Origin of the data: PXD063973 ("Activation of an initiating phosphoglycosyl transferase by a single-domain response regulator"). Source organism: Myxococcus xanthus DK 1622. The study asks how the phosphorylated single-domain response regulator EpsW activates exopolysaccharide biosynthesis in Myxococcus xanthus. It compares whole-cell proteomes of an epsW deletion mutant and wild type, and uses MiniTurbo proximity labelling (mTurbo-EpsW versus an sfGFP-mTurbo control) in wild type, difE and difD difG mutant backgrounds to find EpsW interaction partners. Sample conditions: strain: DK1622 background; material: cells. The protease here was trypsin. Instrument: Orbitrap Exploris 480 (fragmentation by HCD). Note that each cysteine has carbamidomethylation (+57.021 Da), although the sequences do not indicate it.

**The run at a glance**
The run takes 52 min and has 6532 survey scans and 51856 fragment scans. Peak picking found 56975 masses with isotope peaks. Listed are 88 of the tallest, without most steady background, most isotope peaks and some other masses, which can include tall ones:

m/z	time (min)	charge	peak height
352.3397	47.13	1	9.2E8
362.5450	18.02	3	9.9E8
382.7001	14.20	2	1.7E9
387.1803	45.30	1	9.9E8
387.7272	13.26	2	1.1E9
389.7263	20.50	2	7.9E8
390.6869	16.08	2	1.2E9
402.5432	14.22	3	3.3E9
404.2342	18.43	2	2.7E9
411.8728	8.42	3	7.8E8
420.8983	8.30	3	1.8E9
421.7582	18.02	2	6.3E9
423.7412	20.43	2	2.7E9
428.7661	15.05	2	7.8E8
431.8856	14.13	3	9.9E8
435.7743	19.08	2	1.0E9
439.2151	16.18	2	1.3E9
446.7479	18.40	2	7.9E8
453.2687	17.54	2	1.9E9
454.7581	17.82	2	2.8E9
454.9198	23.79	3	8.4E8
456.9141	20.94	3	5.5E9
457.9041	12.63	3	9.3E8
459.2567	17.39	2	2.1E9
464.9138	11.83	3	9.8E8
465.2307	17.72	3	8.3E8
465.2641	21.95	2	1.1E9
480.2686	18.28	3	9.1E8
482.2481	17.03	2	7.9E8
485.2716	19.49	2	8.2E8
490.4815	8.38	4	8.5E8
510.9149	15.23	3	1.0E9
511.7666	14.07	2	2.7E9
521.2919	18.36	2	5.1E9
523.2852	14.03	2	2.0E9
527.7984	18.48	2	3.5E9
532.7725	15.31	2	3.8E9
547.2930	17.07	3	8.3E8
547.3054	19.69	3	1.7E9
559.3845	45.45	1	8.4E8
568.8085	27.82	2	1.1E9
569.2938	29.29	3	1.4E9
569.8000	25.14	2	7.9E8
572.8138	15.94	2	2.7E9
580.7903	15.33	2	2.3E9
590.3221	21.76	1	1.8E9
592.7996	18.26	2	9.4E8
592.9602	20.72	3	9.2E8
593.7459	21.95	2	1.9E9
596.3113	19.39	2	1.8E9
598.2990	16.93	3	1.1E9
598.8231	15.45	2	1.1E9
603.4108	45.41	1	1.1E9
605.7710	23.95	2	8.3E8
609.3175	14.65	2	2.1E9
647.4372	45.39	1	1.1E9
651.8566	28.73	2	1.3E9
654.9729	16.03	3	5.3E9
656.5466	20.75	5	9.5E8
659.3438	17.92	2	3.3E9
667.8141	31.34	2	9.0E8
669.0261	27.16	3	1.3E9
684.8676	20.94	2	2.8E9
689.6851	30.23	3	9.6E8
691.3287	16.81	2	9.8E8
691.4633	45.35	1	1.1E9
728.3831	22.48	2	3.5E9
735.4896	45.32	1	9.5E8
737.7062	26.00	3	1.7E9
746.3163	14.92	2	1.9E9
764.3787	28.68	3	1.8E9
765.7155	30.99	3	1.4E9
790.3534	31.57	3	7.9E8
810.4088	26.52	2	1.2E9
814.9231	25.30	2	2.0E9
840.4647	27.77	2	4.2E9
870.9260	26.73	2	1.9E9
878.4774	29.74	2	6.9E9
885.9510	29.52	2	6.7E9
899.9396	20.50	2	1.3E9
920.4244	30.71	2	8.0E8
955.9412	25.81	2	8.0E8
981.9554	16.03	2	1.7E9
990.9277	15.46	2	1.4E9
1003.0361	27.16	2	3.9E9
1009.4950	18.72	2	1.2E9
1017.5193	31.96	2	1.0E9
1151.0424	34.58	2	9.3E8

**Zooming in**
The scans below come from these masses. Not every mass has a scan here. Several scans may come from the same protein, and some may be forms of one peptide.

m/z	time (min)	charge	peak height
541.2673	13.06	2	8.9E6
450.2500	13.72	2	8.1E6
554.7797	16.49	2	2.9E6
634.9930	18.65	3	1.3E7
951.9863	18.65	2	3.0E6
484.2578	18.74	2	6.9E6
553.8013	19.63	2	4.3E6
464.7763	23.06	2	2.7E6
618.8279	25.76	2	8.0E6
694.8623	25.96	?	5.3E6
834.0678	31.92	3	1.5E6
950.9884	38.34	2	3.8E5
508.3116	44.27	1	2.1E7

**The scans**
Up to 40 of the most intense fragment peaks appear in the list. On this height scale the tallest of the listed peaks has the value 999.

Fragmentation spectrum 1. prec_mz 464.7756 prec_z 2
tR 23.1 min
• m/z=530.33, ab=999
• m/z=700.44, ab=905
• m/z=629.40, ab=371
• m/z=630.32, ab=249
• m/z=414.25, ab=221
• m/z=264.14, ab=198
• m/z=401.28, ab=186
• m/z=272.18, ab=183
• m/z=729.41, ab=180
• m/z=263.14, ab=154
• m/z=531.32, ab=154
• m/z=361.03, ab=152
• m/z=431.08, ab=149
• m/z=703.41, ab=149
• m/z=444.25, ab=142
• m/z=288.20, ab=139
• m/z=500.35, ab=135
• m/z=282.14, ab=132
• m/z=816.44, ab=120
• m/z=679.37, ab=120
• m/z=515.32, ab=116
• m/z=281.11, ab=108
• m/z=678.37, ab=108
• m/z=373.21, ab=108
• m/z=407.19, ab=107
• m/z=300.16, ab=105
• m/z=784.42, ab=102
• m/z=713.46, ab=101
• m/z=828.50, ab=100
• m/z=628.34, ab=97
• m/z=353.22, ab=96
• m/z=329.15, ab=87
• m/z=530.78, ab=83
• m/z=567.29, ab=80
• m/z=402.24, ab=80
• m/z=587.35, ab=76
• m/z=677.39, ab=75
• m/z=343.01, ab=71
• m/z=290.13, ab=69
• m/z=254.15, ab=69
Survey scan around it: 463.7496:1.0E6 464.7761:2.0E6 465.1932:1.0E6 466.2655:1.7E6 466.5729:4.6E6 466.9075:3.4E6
Proposed peptide: EVAVELIR
Confidence: 99%
Close rivals: n/a
From: Uncharacterized protein (MXAN_0144, Q1DFZ6)
Assignments:
• m/z=530.33, ab=999, assignment=y_4
• m/z=700.44, ab=905, assignment=y_6
• m/z=629.40, ab=371, assignment=y_5
• m/z=630.32, ab=249, assignment=unassigned
• m/z=414.25, ab=221, assignment=unassigned
• m/z=264.14, ab=198, assignment=unassigned
• m/z=401.28, ab=186, assignment=y_3
• m/z=272.18, ab=183, assignment=unassigned
• m/z=729.41, ab=180, assignment=unassigned
• m/z=263.14, ab=154, assignment=unassigned
• m/z=531.32, ab=154, assignment=unassigned
• m/z=361.03, ab=152, assignment=unassigned
• m/z=431.08, ab=149, assignment=unassigned
• m/z=703.41, ab=149, assignment=unassigned
• m/z=444.25, ab=142, assignment=unassigned
• m/z=288.20, ab=139, assignment=y_2
• m/z=500.35, ab=135, assignment=unassigned
• m/z=282.14, ab=132, assignment=b_3-H2O
• m/z=816.44, ab=120, assignment=unassigned
• m/z=679.37, ab=120, assignment=unassigned
• m/z=515.32, ab=116, assignment=unassigned
• m/z=281.11, ab=108, assignment=unassigned
• m/z=678.37, ab=108, assignment=unassigned
• m/z=373.21, ab=108, assignment=unassigned
• m/z=407.19, ab=107, assignment=unassigned
• m/z=300.16, ab=105, assignment=b_3
• m/z=784.42, ab=102, assignment=unassigned
• m/z=713.46, ab=101, assignment=unassigned
• m/z=828.50, ab=100, assignment=unassigned
• m/z=628.34, ab=97, assignment=unassigned
• m/z=353.22, ab=96, assignment=unassigned
• m/z=329.15, ab=87, assignment=unassigned
• m/z=530.78, ab=83, assignment=unassigned
• m/z=567.29, ab=80, assignment=unassigned
• m/z=402.24, ab=80, assignment=unassigned
• m/z=587.35, ab=76, assignment=unassigned
• m/z=677.39, ab=75, assignment=unassigned
• m/z=343.01, ab=71, assignment=unassigned
• m/z=290.13, ab=69, assignment=unassigned
• m/z=254.15, ab=69, assignment=unassigned

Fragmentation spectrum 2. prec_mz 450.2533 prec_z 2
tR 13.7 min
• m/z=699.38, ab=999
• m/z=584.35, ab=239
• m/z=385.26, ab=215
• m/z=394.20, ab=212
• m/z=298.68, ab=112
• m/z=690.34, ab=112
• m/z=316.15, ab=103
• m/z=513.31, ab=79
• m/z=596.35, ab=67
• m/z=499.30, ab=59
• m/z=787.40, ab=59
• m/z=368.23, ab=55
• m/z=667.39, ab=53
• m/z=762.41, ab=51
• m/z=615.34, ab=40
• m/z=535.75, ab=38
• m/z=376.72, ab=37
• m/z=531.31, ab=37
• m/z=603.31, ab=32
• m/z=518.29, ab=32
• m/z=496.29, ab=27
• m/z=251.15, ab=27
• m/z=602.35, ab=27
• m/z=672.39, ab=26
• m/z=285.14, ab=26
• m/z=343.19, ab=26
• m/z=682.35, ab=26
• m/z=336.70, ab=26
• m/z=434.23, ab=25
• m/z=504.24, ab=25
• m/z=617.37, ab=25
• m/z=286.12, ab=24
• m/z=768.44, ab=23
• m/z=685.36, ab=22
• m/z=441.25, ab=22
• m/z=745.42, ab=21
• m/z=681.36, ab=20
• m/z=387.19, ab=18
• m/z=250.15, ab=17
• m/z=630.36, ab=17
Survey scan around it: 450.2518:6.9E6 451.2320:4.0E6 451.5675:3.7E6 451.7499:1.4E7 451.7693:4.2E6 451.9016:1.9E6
Proposed peptide: SIDAQPIR
Confidence: 90%
Close rivals: n/a
From: Aspartokinase (MXAN_3466, Q1D6R0)
Assignments:
• m/z=699.38, ab=999, assignment=y_6
• m/z=584.35, ab=239, assignment=y_5
• m/z=385.26, ab=215, assignment=y_3
• m/z=394.20, ab=212, assignment=unassigned
• m/z=298.68, ab=112, assignment=unassigned
• m/z=690.34, ab=112, assignment=unassigned
• m/z=316.15, ab=103, assignment=b_3
• m/z=513.31, ab=79, assignment=y_4
• m/z=596.35, ab=67, assignment=unassigned
• m/z=499.30, ab=59, assignment=unassigned
• m/z=787.40, ab=59, assignment=unassigned
• m/z=368.23, ab=55, assignment=y_3-NH3
• m/z=667.39, ab=53, assignment=unassigned
• m/z=762.41, ab=51, assignment=unassigned
• m/z=615.34, ab=40, assignment=unassigned
• m/z=535.75, ab=38, assignment=unassigned
• m/z=376.72, ab=37, assignment=unassigned
• m/z=531.31, ab=37, assignment=unassigned
• m/z=603.31, ab=32, assignment=unassigned
• m/z=518.29, ab=32, assignment=unassigned
• m/z=496.29, ab=27, assignment=y_4-NH3
• m/z=251.15, ab=27, assignment=unassigned
• m/z=602.35, ab=27, assignment=unassigned
• m/z=672.39, ab=26, assignment=unassigned
• m/z=285.14, ab=26, assignment=unassigned
• m/z=343.19, ab=26, assignment=unassigned
• m/z=682.35, ab=26, assignment=y_6-NH3
• m/z=336.70, ab=26, assignment=unassigned
• m/z=434.23, ab=25, assignment=unassigned
• m/z=504.24, ab=25, assignment=unassigned
• m/z=617.37, ab=25, assignment=unassigned
• m/z=286.12, ab=24, assignment=unassigned
• m/z=768.44, ab=23, assignment=unassigned
• m/z=685.36, ab=22, assignment=unassigned
• m/z=441.25, ab=22, assignment=p-H2O(2+)
• m/z=745.42, ab=21, assignment=unassigned
• m/z=681.36, ab=20, assignment=y_6-H2O
• m/z=387.19, ab=18, assignment=b_4
• m/z=250.15, ab=17, assignment=unassigned
• m/z=630.36, ab=17, assignment=unassigned

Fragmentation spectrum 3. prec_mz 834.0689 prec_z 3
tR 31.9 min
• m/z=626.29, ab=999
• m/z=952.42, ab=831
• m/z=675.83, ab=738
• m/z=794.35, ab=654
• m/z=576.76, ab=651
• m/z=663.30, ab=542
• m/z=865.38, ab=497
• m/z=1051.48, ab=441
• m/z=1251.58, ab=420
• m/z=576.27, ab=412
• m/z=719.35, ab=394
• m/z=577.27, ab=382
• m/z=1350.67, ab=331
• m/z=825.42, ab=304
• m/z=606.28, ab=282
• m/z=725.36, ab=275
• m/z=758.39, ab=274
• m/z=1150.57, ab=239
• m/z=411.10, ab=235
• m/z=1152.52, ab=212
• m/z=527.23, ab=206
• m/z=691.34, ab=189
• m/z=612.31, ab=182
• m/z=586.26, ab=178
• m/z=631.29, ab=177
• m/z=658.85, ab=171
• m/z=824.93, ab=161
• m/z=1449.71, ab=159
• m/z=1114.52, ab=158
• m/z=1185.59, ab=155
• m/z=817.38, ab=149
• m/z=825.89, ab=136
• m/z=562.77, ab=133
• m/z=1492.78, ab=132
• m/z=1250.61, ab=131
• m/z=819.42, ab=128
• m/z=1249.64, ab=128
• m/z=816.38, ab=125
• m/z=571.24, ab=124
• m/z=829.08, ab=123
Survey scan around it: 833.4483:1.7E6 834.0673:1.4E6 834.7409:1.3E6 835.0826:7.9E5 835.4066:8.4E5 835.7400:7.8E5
Proposed peptide: CLAAQEAGHDVVVVVSAMSGETNR
Confidence: 90%
Close rivals: n/a
From: Aspartokinase (MXAN_3466, Q1D6R0)
Assignments:
• m/z=626.29, ab=999, assignment=b_12(2+)
• m/z=952.42, ab=831, assignment=y_9
• m/z=675.83, ab=738, assignment=b_13(2+)
• m/z=794.35, ab=654, assignment=y_7
• m/z=576.76, ab=651, assignment=b_11(2+)
• m/z=663.30, ab=542, assignment=y_6
• m/z=865.38, ab=497, assignment=y_8
• m/z=1051.48, ab=441, assignment=y_10
• m/z=1251.58, ab=420, assignment=b_12
• m/z=576.27, ab=412, assignment=y_5
• m/z=719.35, ab=394, assignment=y_21(3+)
• m/z=577.27, ab=382, assignment=unassigned
• m/z=1350.67, ab=331, assignment=b_13
• m/z=825.42, ab=304, assignment=unassigned
• m/z=606.28, ab=282, assignment=unassigned
• m/z=725.36, ab=275, assignment=b_14(2+)
• m/z=758.39, ab=274, assignment=unassigned
• m/z=1150.57, ab=239, assignment=y_11
• m/z=411.10, ab=235, assignment=unassigned
• m/z=1152.52, ab=212, assignment=b_11
• m/z=527.23, ab=206, assignment=b_10(2+)
• m/z=691.34, ab=189, assignment=unassigned
• m/z=612.31, ab=182, assignment=unassigned
• m/z=586.26, ab=178, assignment=unassigned
• m/z=631.29, ab=177, assignment=unassigned
• m/z=658.85, ab=171, assignment=unassigned
• m/z=824.93, ab=161, assignment=unassigned
• m/z=1449.71, ab=159, assignment=b_14
• m/z=1114.52, ab=158, assignment=unassigned
• m/z=1185.59, ab=155, assignment=unassigned
• m/z=817.38, ab=149, assignment=unassigned
• m/z=825.89, ab=136, assignment=unassigned
• m/z=562.77, ab=133, assignment=unassigned
• m/z=1492.78, ab=132, assignment=unassigned
• m/z=1250.61, ab=131, assignment=unassigned
• m/z=819.42, ab=128, assignment=unassigned
• m/z=1249.64, ab=128, assignment=y_12
• m/z=816.38, ab=125, assignment=unassigned
• m/z=571.24, ab=124, assignment=unassigned
• m/z=829.08, ab=123, assignment=unassigned

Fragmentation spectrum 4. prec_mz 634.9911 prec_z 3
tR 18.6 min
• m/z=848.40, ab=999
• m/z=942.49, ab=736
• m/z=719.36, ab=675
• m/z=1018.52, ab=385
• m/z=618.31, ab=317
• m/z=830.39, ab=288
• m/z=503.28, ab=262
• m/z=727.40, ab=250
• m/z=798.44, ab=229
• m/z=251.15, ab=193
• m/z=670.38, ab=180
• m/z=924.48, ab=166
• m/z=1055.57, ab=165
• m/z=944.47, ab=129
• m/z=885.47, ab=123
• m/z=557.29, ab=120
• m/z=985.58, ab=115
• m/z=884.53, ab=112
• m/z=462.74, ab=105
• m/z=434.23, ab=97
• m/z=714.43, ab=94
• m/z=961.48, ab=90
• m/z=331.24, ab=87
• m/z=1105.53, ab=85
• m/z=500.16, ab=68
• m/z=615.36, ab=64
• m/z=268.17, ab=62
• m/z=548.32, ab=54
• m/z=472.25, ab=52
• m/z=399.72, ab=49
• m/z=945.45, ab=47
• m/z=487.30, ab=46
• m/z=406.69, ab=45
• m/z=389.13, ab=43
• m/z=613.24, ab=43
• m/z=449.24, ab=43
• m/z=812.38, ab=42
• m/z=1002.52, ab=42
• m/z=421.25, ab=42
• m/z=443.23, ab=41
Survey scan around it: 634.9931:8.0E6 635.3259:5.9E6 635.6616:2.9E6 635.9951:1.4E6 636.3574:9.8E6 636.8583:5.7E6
Proposed peptide: KVAEEIGASGIETDGDIAK
Confidence: 99%
Close rivals: n/a
From: Aspartokinase (MXAN_3466, Q1D6R0)
Assignments:
• m/z=848.40, ab=999, assignment=y_8
• m/z=942.49, ab=736, assignment=b_10
• m/z=719.36, ab=675, assignment=y_7
• m/z=1018.52, ab=385, assignment=unassigned
• m/z=618.31, ab=317, assignment=y_6
• m/z=830.39, ab=288, assignment=y_8-H2O
• m/z=503.28, ab=262, assignment=y_5
• m/z=727.40, ab=250, assignment=b_7
• m/z=798.44, ab=229, assignment=b_8
• m/z=251.15, ab=193, assignment=unassigned
• m/z=670.38, ab=180, assignment=b_6
• m/z=924.48, ab=166, assignment=b_10-H2O
• m/z=1055.57, ab=165, assignment=b_11
• m/z=944.47, ab=129, assignment=unassigned
• m/z=885.47, ab=123, assignment=b_9
• m/z=557.29, ab=120, assignment=b_5
• m/z=985.58, ab=115, assignment=unassigned
• m/z=884.53, ab=112, assignment=unassigned
• m/z=462.74, ab=105, assignment=b_10-H2O(2+)
• m/z=434.23, ab=97, assignment=b_9-H2O(2+)
• m/z=714.43, ab=94, assignment=unassigned
• m/z=961.48, ab=90, assignment=y_9
• m/z=331.24, ab=87, assignment=unassigned
• m/z=1105.53, ab=85, assignment=y_11
• m/z=500.16, ab=68, assignment=unassigned
• m/z=615.36, ab=64, assignment=unassigned
• m/z=268.17, ab=62, assignment=unassigned
• m/z=548.32, ab=54, assignment=unassigned
• m/z=472.25, ab=52, assignment=unassigned
• m/z=399.72, ab=49, assignment=b_8(2+)
• m/z=945.45, ab=47, assignment=unassigned
• m/z=487.30, ab=46, assignment=unassigned
• m/z=406.69, ab=45, assignment=unassigned
• m/z=389.13, ab=43, assignment=int. TDGD
• m/z=613.24, ab=43, assignment=unassigned
• m/z=449.24, ab=43, assignment=unassigned
• m/z=812.38, ab=42, assignment=unassigned
• m/z=1002.52, ab=42, assignment=unassigned
• m/z=421.25, ab=42, assignment=unassigned
• m/z=443.23, ab=41, assignment=b_9(2+)

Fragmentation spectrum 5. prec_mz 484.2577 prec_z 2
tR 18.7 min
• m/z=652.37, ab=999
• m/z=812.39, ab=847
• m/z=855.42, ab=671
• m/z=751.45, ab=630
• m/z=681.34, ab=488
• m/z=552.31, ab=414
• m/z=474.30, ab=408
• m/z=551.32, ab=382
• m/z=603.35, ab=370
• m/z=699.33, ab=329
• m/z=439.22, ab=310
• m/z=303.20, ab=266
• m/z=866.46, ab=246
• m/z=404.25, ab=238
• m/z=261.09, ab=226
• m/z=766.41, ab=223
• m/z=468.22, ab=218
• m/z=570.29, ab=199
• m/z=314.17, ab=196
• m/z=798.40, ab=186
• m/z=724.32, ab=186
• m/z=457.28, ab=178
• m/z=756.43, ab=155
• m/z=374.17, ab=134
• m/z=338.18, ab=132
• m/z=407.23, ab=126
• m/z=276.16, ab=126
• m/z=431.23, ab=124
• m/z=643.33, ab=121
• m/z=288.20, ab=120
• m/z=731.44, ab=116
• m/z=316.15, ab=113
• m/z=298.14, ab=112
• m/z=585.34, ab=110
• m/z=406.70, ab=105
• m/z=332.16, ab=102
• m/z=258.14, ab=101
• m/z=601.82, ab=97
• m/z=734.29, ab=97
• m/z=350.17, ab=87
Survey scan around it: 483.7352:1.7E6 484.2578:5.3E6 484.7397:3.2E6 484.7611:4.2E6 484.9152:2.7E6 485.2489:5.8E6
Proposed peptide: TDVTFTVGK
Confidence: 99%
Close rivals: n/a
From: Aspartokinase (MXAN_3466, Q1D6R0)
Assignments:
• m/z=652.37, ab=999, assignment=y_6
• m/z=812.39, ab=847, assignment=unassigned
• m/z=855.42, ab=671, assignment=unassigned
• m/z=751.45, ab=630, assignment=unassigned
• m/z=681.34, ab=488, assignment=unassigned
• m/z=552.31, ab=414, assignment=unassigned
• m/z=474.30, ab=408, assignment=unassigned
• m/z=551.32, ab=382, assignment=y_5
• m/z=603.35, ab=370, assignment=unassigned
• m/z=699.33, ab=329, assignment=unassigned
• m/z=439.22, ab=310, assignment=unassigned
• m/z=303.20, ab=266, assignment=y_3
• m/z=866.46, ab=246, assignment=y_8
• m/z=404.25, ab=238, assignment=y_4
• m/z=261.09, ab=226, assignment=unassigned
• m/z=766.41, ab=223, assignment=unassigned
• m/z=468.22, ab=218, assignment=unassigned
• m/z=570.29, ab=199, assignment=unassigned
• m/z=314.17, ab=196, assignment=unassigned
• m/z=798.40, ab=186, assignment=unassigned
• m/z=724.32, ab=186, assignment=unassigned
• m/z=457.28, ab=178, assignment=unassigned
• m/z=756.43, ab=155, assignment=unassigned
• m/z=374.17, ab=134, assignment=unassigned
• m/z=338.18, ab=132, assignment=unassigned
• m/z=407.23, ab=126, assignment=unassigned
• m/z=276.16, ab=126, assignment=unassigned
• m/z=431.23, ab=124, assignment=unassigned
• m/z=643.33, ab=121, assignment=unassigned
• m/z=288.20, ab=120, assignment=unassigned
• m/z=731.44, ab=116, assignment=unassigned
• m/z=316.15, ab=113, assignment=b_3
• m/z=298.14, ab=112, assignment=b_3-H2O
• m/z=585.34, ab=110, assignment=unassigned
• m/z=406.70, ab=105, assignment=unassigned
• m/z=332.16, ab=102, assignment=int. TFT-H2O
• m/z=258.14, ab=101, assignment=int. TVG
• m/z=601.82, ab=97, assignment=unassigned
• m/z=734.29, ab=97, assignment=unassigned
• m/z=350.17, ab=87, assignment=int. TFT
Further peaks fit a co-eluting peptide: GVMEIYEK, 2+, precursor 484.74. Ions: 276.16 is y_2, 439.22 is y_3, 552.31 is y_4, 681.34 is y_5, 812.39 is y_6

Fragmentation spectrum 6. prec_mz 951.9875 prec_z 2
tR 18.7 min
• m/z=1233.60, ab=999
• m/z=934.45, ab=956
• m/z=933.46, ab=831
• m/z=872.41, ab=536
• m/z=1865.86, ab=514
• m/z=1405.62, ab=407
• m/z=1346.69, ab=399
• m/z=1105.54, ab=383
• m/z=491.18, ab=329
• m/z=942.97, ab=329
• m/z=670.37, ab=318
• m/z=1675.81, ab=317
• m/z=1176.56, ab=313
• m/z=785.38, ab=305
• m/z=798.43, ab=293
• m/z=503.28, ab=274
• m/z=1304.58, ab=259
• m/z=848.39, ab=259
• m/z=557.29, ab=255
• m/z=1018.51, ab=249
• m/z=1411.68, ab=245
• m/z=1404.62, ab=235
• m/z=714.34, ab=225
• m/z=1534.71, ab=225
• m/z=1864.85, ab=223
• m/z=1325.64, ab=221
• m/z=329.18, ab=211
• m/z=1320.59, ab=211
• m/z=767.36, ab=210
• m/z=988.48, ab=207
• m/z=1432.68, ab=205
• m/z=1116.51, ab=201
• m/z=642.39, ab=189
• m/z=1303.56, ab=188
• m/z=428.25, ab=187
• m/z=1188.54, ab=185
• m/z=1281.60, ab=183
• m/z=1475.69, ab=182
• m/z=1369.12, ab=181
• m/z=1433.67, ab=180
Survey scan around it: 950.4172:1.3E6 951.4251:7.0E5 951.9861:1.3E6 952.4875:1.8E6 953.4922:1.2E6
Same neutral mass as scan 4, in a different charge state and at about the same time. The peaks in common include that scan's b_5, b_6, b_8, y_5, y_8 and y_11.
Proposed peptide: KVAEEIGASGIETDGDIAK
Confidence: 99%
Close rivals: n/a
From: Aspartokinase (MXAN_3466, Q1D6R0)
Assignments:
• m/z=1233.60, ab=999, assignment=y_13
• m/z=934.45, ab=956, assignment=unassigned
• m/z=933.46, ab=831, assignment=unassigned
• m/z=872.41, ab=536, assignment=unassigned
• m/z=1865.86, ab=514, assignment=unassigned
• m/z=1405.62, ab=407, assignment=unassigned
• m/z=1346.69, ab=399, assignment=y_14
• m/z=1105.54, ab=383, assignment=y_11
• m/z=491.18, ab=329, assignment=unassigned
• m/z=942.97, ab=329, assignment=p-H2O(2+)
• m/z=670.37, ab=318, assignment=b_6
• m/z=1675.81, ab=317, assignment=y_17
• m/z=1176.56, ab=313, assignment=y_12
• m/z=785.38, ab=305, assignment=unassigned
• m/z=798.43, ab=293, assignment=b_8
• m/z=503.28, ab=274, assignment=y_5
• m/z=1304.58, ab=259, assignment=unassigned
• m/z=848.39, ab=259, assignment=y_8
• m/z=557.29, ab=255, assignment=b_5
• m/z=1018.51, ab=249, assignment=y_10
• m/z=1411.68, ab=245, assignment=unassigned
• m/z=1404.62, ab=235, assignment=unassigned
• m/z=714.34, ab=225, assignment=unassigned
• m/z=1534.71, ab=225, assignment=unassigned
• m/z=1864.85, ab=223, assignment=unassigned
• m/z=1325.64, ab=221, assignment=unassigned
• m/z=329.18, ab=211, assignment=int. IGAS
• m/z=1320.59, ab=211, assignment=unassigned
• m/z=767.36, ab=210, assignment=unassigned
• m/z=988.48, ab=207, assignment=unassigned
• m/z=1432.68, ab=205, assignment=unassigned
• m/z=1116.51, ab=201, assignment=unassigned
• m/z=642.39, ab=189, assignment=unassigned
• m/z=1303.56, ab=188, assignment=unassigned
• m/z=428.25, ab=187, assignment=b_4
• m/z=1188.54, ab=185, assignment=unassigned
• m/z=1281.60, ab=183, assignment=unassigned
• m/z=1475.69, ab=182, assignment=unassigned
• m/z=1369.12, ab=181, assignment=unassigned
• m/z=1433.67, ab=180, assignment=unassigned

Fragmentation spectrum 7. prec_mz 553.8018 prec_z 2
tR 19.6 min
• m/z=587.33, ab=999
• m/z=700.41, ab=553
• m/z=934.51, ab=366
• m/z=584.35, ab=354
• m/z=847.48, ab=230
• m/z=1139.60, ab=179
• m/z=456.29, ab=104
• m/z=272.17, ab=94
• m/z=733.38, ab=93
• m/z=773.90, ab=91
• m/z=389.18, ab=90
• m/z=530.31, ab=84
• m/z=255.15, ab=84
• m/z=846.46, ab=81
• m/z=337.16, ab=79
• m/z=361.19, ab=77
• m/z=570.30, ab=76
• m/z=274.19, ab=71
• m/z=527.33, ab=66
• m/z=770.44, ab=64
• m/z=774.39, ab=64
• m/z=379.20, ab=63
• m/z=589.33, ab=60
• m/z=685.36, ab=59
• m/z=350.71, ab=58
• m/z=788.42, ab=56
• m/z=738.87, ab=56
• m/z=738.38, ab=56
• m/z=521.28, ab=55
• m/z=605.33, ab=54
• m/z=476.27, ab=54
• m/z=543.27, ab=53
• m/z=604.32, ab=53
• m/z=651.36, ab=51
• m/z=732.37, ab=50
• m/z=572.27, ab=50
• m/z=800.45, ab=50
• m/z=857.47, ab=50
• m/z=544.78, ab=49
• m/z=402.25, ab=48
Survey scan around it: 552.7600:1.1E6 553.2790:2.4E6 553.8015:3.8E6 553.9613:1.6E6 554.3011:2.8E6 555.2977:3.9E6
Proposed peptide: ATSFLGQQVR
Confidence: 99%
Close rivals: n/a
From: Aspartokinase (MXAN_3466, Q1D6R0)
Assignments:
• m/z=587.33, ab=999, assignment=y_5
• m/z=700.41, ab=553, assignment=y_6
• m/z=934.51, ab=366, assignment=y_8
• m/z=584.35, ab=354, assignment=unassigned
• m/z=847.48, ab=230, assignment=y_7
• m/z=1139.60, ab=179, assignment=unassigned
• m/z=456.29, ab=104, assignment=unassigned
• m/z=272.17, ab=94, assignment=unassigned
• m/z=733.38, ab=93, assignment=unassigned
• m/z=773.90, ab=91, assignment=unassigned
• m/z=389.18, ab=90, assignment=b_4-H2O
• m/z=530.31, ab=84, assignment=y_4
• m/z=255.15, ab=84, assignment=unassigned
• m/z=846.46, ab=81, assignment=unassigned
• m/z=337.16, ab=79, assignment=unassigned
• m/z=361.19, ab=77, assignment=unassigned
• m/z=570.30, ab=76, assignment=y_5-NH3
• m/z=274.19, ab=71, assignment=y_2
• m/z=527.33, ab=66, assignment=unassigned
• m/z=770.44, ab=64, assignment=unassigned
• m/z=774.39, ab=64, assignment=unassigned
• m/z=379.20, ab=63, assignment=unassigned
• m/z=589.33, ab=60, assignment=unassigned
• m/z=685.36, ab=59, assignment=unassigned
• m/z=350.71, ab=58, assignment=y_6(2+)
• m/z=788.42, ab=56, assignment=unassigned
• m/z=738.87, ab=56, assignment=unassigned
• m/z=738.38, ab=56, assignment=unassigned
• m/z=521.28, ab=55, assignment=unassigned
• m/z=605.33, ab=54, assignment=unassigned
• m/z=476.27, ab=54, assignment=unassigned
• m/z=543.27, ab=53, assignment=unassigned
• m/z=604.32, ab=53, assignment=unassigned
• m/z=651.36, ab=51, assignment=unassigned
• m/z=732.37, ab=50, assignment=unassigned
• m/z=572.27, ab=50, assignment=unassigned
• m/z=800.45, ab=50, assignment=unassigned
• m/z=857.47, ab=50, assignment=unassigned
• m/z=544.78, ab=49, assignment=unassigned
• m/z=402.25, ab=48, assignment=y_3

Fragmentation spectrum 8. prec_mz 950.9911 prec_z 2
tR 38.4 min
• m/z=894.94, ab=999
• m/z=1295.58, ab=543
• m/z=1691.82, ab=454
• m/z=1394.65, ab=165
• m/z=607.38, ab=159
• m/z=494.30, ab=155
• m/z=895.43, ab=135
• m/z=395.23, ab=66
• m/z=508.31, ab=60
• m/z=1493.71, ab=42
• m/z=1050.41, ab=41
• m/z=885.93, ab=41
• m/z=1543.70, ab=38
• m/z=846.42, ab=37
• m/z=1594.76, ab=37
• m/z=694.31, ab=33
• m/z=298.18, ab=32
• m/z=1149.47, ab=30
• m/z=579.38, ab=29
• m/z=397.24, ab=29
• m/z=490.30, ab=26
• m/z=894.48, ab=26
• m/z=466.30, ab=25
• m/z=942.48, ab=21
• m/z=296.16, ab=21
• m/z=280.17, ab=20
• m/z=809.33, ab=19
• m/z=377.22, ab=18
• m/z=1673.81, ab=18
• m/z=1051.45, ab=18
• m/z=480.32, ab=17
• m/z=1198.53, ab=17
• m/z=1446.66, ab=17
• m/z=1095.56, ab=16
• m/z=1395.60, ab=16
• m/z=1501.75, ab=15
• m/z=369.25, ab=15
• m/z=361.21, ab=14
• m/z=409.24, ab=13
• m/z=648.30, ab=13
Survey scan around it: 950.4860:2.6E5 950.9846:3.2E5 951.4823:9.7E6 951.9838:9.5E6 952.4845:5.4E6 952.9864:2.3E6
Proposed peptide: unidentified
A peptide near this m/z would explain some peaks: IPPTVVPFLEDMSDDVK, 2+, precursor 951.48. Ions: 361.21 is y_3, 409.24 is b_4, 508.31 is b_5, 607.38 is b_6, 694.31 is y_6, 809.33 is y_7, 1198.53 is y_10, 1295.58 is y_11, 1394.65 is y_12, 1493.71 is y_13, 1594.76 is y_14, 1691.82 is y_15

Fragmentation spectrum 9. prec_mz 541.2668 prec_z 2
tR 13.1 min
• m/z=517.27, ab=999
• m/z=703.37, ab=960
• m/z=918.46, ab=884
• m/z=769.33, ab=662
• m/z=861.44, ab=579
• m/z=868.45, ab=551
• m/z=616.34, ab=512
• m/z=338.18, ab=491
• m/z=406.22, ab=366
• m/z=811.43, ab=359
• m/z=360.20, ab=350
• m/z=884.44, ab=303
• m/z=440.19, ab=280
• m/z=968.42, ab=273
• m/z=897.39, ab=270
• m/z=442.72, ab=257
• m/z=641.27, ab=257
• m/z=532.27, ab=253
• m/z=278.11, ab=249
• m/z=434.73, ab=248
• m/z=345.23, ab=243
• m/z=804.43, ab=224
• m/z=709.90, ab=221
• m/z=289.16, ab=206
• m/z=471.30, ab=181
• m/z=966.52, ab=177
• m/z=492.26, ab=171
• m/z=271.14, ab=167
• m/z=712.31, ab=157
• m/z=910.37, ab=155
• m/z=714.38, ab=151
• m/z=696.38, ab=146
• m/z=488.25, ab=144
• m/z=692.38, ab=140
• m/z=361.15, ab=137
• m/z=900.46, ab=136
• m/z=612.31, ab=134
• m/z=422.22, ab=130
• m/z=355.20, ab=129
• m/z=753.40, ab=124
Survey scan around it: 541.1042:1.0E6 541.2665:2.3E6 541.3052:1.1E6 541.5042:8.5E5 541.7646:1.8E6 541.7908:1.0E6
Proposed peptide: YGGTSVGDVAR
Confidence: 99%
Close rivals: n/a
From: Aspartokinase (MXAN_3466, Q1D6R0)
Assignments:
• m/z=517.27, ab=999, assignment=y_5
• m/z=703.37, ab=960, assignment=y_7
• m/z=918.46, ab=884, assignment=y_10
• m/z=769.33, ab=662, assignment=unassigned
• m/z=861.44, ab=579, assignment=y_9
• m/z=868.45, ab=551, assignment=unassigned
• m/z=616.34, ab=512, assignment=y_6
• m/z=338.18, ab=491, assignment=unassigned
• m/z=406.22, ab=366, assignment=unassigned
• m/z=811.43, ab=359, assignment=unassigned
• m/z=360.20, ab=350, assignment=unassigned
• m/z=884.44, ab=303, assignment=unassigned
• m/z=440.19, ab=280, assignment=unassigned
• m/z=968.42, ab=273, assignment=unassigned
• m/z=897.39, ab=270, assignment=unassigned
• m/z=442.72, ab=257, assignment=unassigned
• m/z=641.27, ab=257, assignment=unassigned
• m/z=532.27, ab=253, assignment=unassigned
• m/z=278.11, ab=249, assignment=b_3
• m/z=434.73, ab=248, assignment=unassigned
• m/z=345.23, ab=243, assignment=y_3
• m/z=804.43, ab=224, assignment=y_8
• m/z=709.90, ab=221, assignment=unassigned
• m/z=289.16, ab=206, assignment=unassigned
• m/z=471.30, ab=181, assignment=unassigned
• m/z=966.52, ab=177, assignment=unassigned
• m/z=492.26, ab=171, assignment=unassigned
• m/z=271.14, ab=167, assignment=unassigned
• m/z=712.31, ab=157, assignment=unassigned
• m/z=910.37, ab=155, assignment=unassigned
• m/z=714.38, ab=151, assignment=unassigned
• m/z=696.38, ab=146, assignment=unassigned
• m/z=488.25, ab=144, assignment=unassigned
• m/z=692.38, ab=140, assignment=unassigned
• m/z=361.15, ab=137, assignment=b_4-H2O
• m/z=900.46, ab=136, assignment=y_10-H2O
• m/z=612.31, ab=134, assignment=unassigned
• m/z=422.22, ab=130, assignment=y_9-H2O(2+)
• m/z=355.20, ab=129, assignment=unassigned
• m/z=753.40, ab=124, assignment=unassigned

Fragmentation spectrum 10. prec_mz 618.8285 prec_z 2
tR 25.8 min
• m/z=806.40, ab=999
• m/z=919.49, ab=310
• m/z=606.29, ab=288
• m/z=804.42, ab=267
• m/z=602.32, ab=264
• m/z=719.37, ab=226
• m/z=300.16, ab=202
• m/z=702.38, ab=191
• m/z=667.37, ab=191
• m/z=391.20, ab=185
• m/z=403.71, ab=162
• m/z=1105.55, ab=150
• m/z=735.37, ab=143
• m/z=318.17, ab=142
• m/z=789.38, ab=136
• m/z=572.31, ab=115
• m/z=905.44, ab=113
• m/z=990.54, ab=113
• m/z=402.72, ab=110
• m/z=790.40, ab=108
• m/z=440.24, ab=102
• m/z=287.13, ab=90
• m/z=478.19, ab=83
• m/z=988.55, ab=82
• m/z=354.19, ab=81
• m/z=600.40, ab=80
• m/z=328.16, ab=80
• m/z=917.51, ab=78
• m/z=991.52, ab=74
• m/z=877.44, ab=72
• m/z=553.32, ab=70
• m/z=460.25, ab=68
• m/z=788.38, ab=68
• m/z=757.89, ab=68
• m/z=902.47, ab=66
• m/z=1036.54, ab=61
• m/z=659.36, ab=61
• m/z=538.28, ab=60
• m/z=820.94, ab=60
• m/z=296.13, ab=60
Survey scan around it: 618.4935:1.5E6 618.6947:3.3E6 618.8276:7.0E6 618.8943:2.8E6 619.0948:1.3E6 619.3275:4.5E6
Proposed peptide: SLKQDYAIADL
Confidence: 99%
Close rivals: n/a
From: Adenosylhomocysteinase (ahcY, Q1CY84)
Assignments:
• m/z=806.40, ab=999, assignment=b_7
• m/z=919.49, ab=310, assignment=b_8
• m/z=606.29, ab=288, assignment=unassigned
• m/z=804.42, ab=267, assignment=unassigned
• m/z=602.32, ab=264, assignment=unassigned
• m/z=719.37, ab=226, assignment=unassigned
• m/z=300.16, ab=202, assignment=y_3-H2O
• m/z=702.38, ab=191, assignment=unassigned
• m/z=667.37, ab=191, assignment=unassigned
• m/z=391.20, ab=185, assignment=unassigned
• m/z=403.71, ab=162, assignment=b_7(2+)
• m/z=1105.55, ab=150, assignment=b_10
• m/z=735.37, ab=143, assignment=b_6
• m/z=318.17, ab=142, assignment=y_3
• m/z=789.38, ab=136, assignment=b_7-NH3
• m/z=572.31, ab=115, assignment=b_5
• m/z=905.44, ab=113, assignment=unassigned
• m/z=990.54, ab=113, assignment=b_9
• m/z=402.72, ab=110, assignment=unassigned
• m/z=790.40, ab=108, assignment=unassigned
• m/z=440.24, ab=102, assignment=unassigned
• m/z=287.13, ab=90, assignment=unassigned
• m/z=478.19, ab=83, assignment=int. QDYA
• m/z=988.55, ab=82, assignment=unassigned
• m/z=354.19, ab=81, assignment=unassigned
• m/z=600.40, ab=80, assignment=unassigned
• m/z=328.16, ab=80, assignment=unassigned
• m/z=917.51, ab=78, assignment=unassigned
• m/z=991.52, ab=74, assignment=unassigned
• m/z=877.44, ab=72, assignment=unassigned
• m/z=553.32, ab=70, assignment=unassigned
• m/z=460.25, ab=68, assignment=b_8(2+)
• m/z=788.38, ab=68, assignment=b_7-H2O
• m/z=757.89, ab=68, assignment=unassigned
• m/z=902.47, ab=66, assignment=b_8-NH3
• m/z=1036.54, ab=61, assignment=y_9
• m/z=659.36, ab=61, assignment=unassigned
• m/z=538.28, ab=60, assignment=unassigned
• m/z=820.94, ab=60, assignment=unassigned
• m/z=296.13, ab=60, assignment=unassigned

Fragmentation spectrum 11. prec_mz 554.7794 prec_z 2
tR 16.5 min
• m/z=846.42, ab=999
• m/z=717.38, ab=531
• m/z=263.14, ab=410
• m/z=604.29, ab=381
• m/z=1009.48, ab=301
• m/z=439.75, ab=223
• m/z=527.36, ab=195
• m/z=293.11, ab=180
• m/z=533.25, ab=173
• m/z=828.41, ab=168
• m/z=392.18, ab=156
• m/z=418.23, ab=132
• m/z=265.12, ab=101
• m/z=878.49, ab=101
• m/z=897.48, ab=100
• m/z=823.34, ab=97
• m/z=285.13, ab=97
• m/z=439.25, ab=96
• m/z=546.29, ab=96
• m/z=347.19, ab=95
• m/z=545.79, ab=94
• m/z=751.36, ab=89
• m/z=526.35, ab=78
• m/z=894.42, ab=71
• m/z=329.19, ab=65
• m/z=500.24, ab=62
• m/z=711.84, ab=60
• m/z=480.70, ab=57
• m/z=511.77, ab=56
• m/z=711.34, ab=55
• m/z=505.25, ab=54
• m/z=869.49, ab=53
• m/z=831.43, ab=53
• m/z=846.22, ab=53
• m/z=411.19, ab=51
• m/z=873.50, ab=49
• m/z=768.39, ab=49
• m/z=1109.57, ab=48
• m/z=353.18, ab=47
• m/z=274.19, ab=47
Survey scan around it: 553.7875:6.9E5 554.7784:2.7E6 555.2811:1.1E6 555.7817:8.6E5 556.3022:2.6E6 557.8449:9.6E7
Proposed peptide: VYELADAEAK
Confidence: 99%
Close rivals: n/a
From: Uncharacterized protein (MXAN_0144, Q1DFZ6)
Assignments:
• m/z=846.42, ab=999, assignment=y_8
• m/z=717.38, ab=531, assignment=y_7
• m/z=263.14, ab=410, assignment=b_2
• m/z=604.29, ab=381, assignment=y_6
• m/z=1009.48, ab=301, assignment=y_9
• m/z=439.75, ab=223, assignment=unassigned
• m/z=527.36, ab=195, assignment=unassigned
• m/z=293.11, ab=180, assignment=int. YE
• m/z=533.25, ab=173, assignment=y_5
• m/z=828.41, ab=168, assignment=y_8-H2O
• m/z=392.18, ab=156, assignment=b_3
• m/z=418.23, ab=132, assignment=y_4
• m/z=265.12, ab=101, assignment=int. YE-CO
• m/z=878.49, ab=101, assignment=unassigned
• m/z=897.48, ab=100, assignment=unassigned
• m/z=823.34, ab=97, assignment=unassigned
• m/z=285.13, ab=97, assignment=unassigned
• m/z=439.25, ab=96, assignment=unassigned
• m/z=546.29, ab=96, assignment=unassigned
• m/z=347.19, ab=95, assignment=y_3
• m/z=545.79, ab=94, assignment=unassigned
• m/z=751.36, ab=89, assignment=unassigned
• m/z=526.35, ab=78, assignment=unassigned
• m/z=894.42, ab=71, assignment=unassigned
• m/z=329.19, ab=65, assignment=y_3-H2O
• m/z=500.24, ab=62, assignment=unassigned
• m/z=711.84, ab=60, assignment=unassigned
• m/z=480.70, ab=57, assignment=unassigned
• m/z=511.77, ab=56, assignment=unassigned
• m/z=711.34, ab=55, assignment=unassigned
• m/z=505.25, ab=54, assignment=y_9(2+)
• m/z=869.49, ab=53, assignment=unassigned
• m/z=831.43, ab=53, assignment=unassigned
• m/z=846.22, ab=53, assignment=unassigned
• m/z=411.19, ab=51, assignment=unassigned
• m/z=873.50, ab=49, assignment=unassigned
• m/z=768.39, ab=49, assignment=unassigned
• m/z=1109.57, ab=48, assignment=unassigned
• m/z=353.18, ab=47, assignment=unassigned
• m/z=274.19, ab=47, assignment=unassigned

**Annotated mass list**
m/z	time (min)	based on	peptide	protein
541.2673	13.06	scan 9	YGGTSVGDVAR	Aspartokinase (Q1D6R0)
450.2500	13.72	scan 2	SIDAQPIR	Aspartokinase (Q1D6R0)
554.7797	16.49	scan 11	VYELADAEAK	Uncharacterized protein (Q1DFZ6)
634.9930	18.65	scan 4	KVAEEIGASGIETDGDIAK	Aspartokinase (Q1D6R0)
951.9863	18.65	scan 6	KVAEEIGASGIETDGDIAK	Aspartokinase (Q1D6R0)
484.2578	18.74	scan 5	TDVTFTVGK	Aspartokinase (Q1D6R0)
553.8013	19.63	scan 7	ATSFLGQQVR	Aspartokinase (Q1D6R0)
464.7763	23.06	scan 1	EVAVELIR	Uncharacterized protein (Q1DFZ6)
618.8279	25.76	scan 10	SLKQDYAIADL	ahcY
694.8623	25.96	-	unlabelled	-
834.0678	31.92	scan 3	CLAAQEAGHDVVVVVSAMSGETNR	Aspartokinase (Q1D6R0)
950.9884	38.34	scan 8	unlabelled	-
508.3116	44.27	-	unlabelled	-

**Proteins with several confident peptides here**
- Scans 1 and 11: 2 peptides of Uncharacterized protein (MXAN_0144, Q1DFZ6). These scans cover residues 687-696 and 743-750 of its 910 residues.
- Scans 2, 3, 4, 5, 6, 7 and 9: 6 peptides of Aspartokinase (MXAN_3466, Q1D6R0). These scans cover residues 8-18, 26-49, 92-101, 115-122, 303-311 and 323-341 of its 425 residues.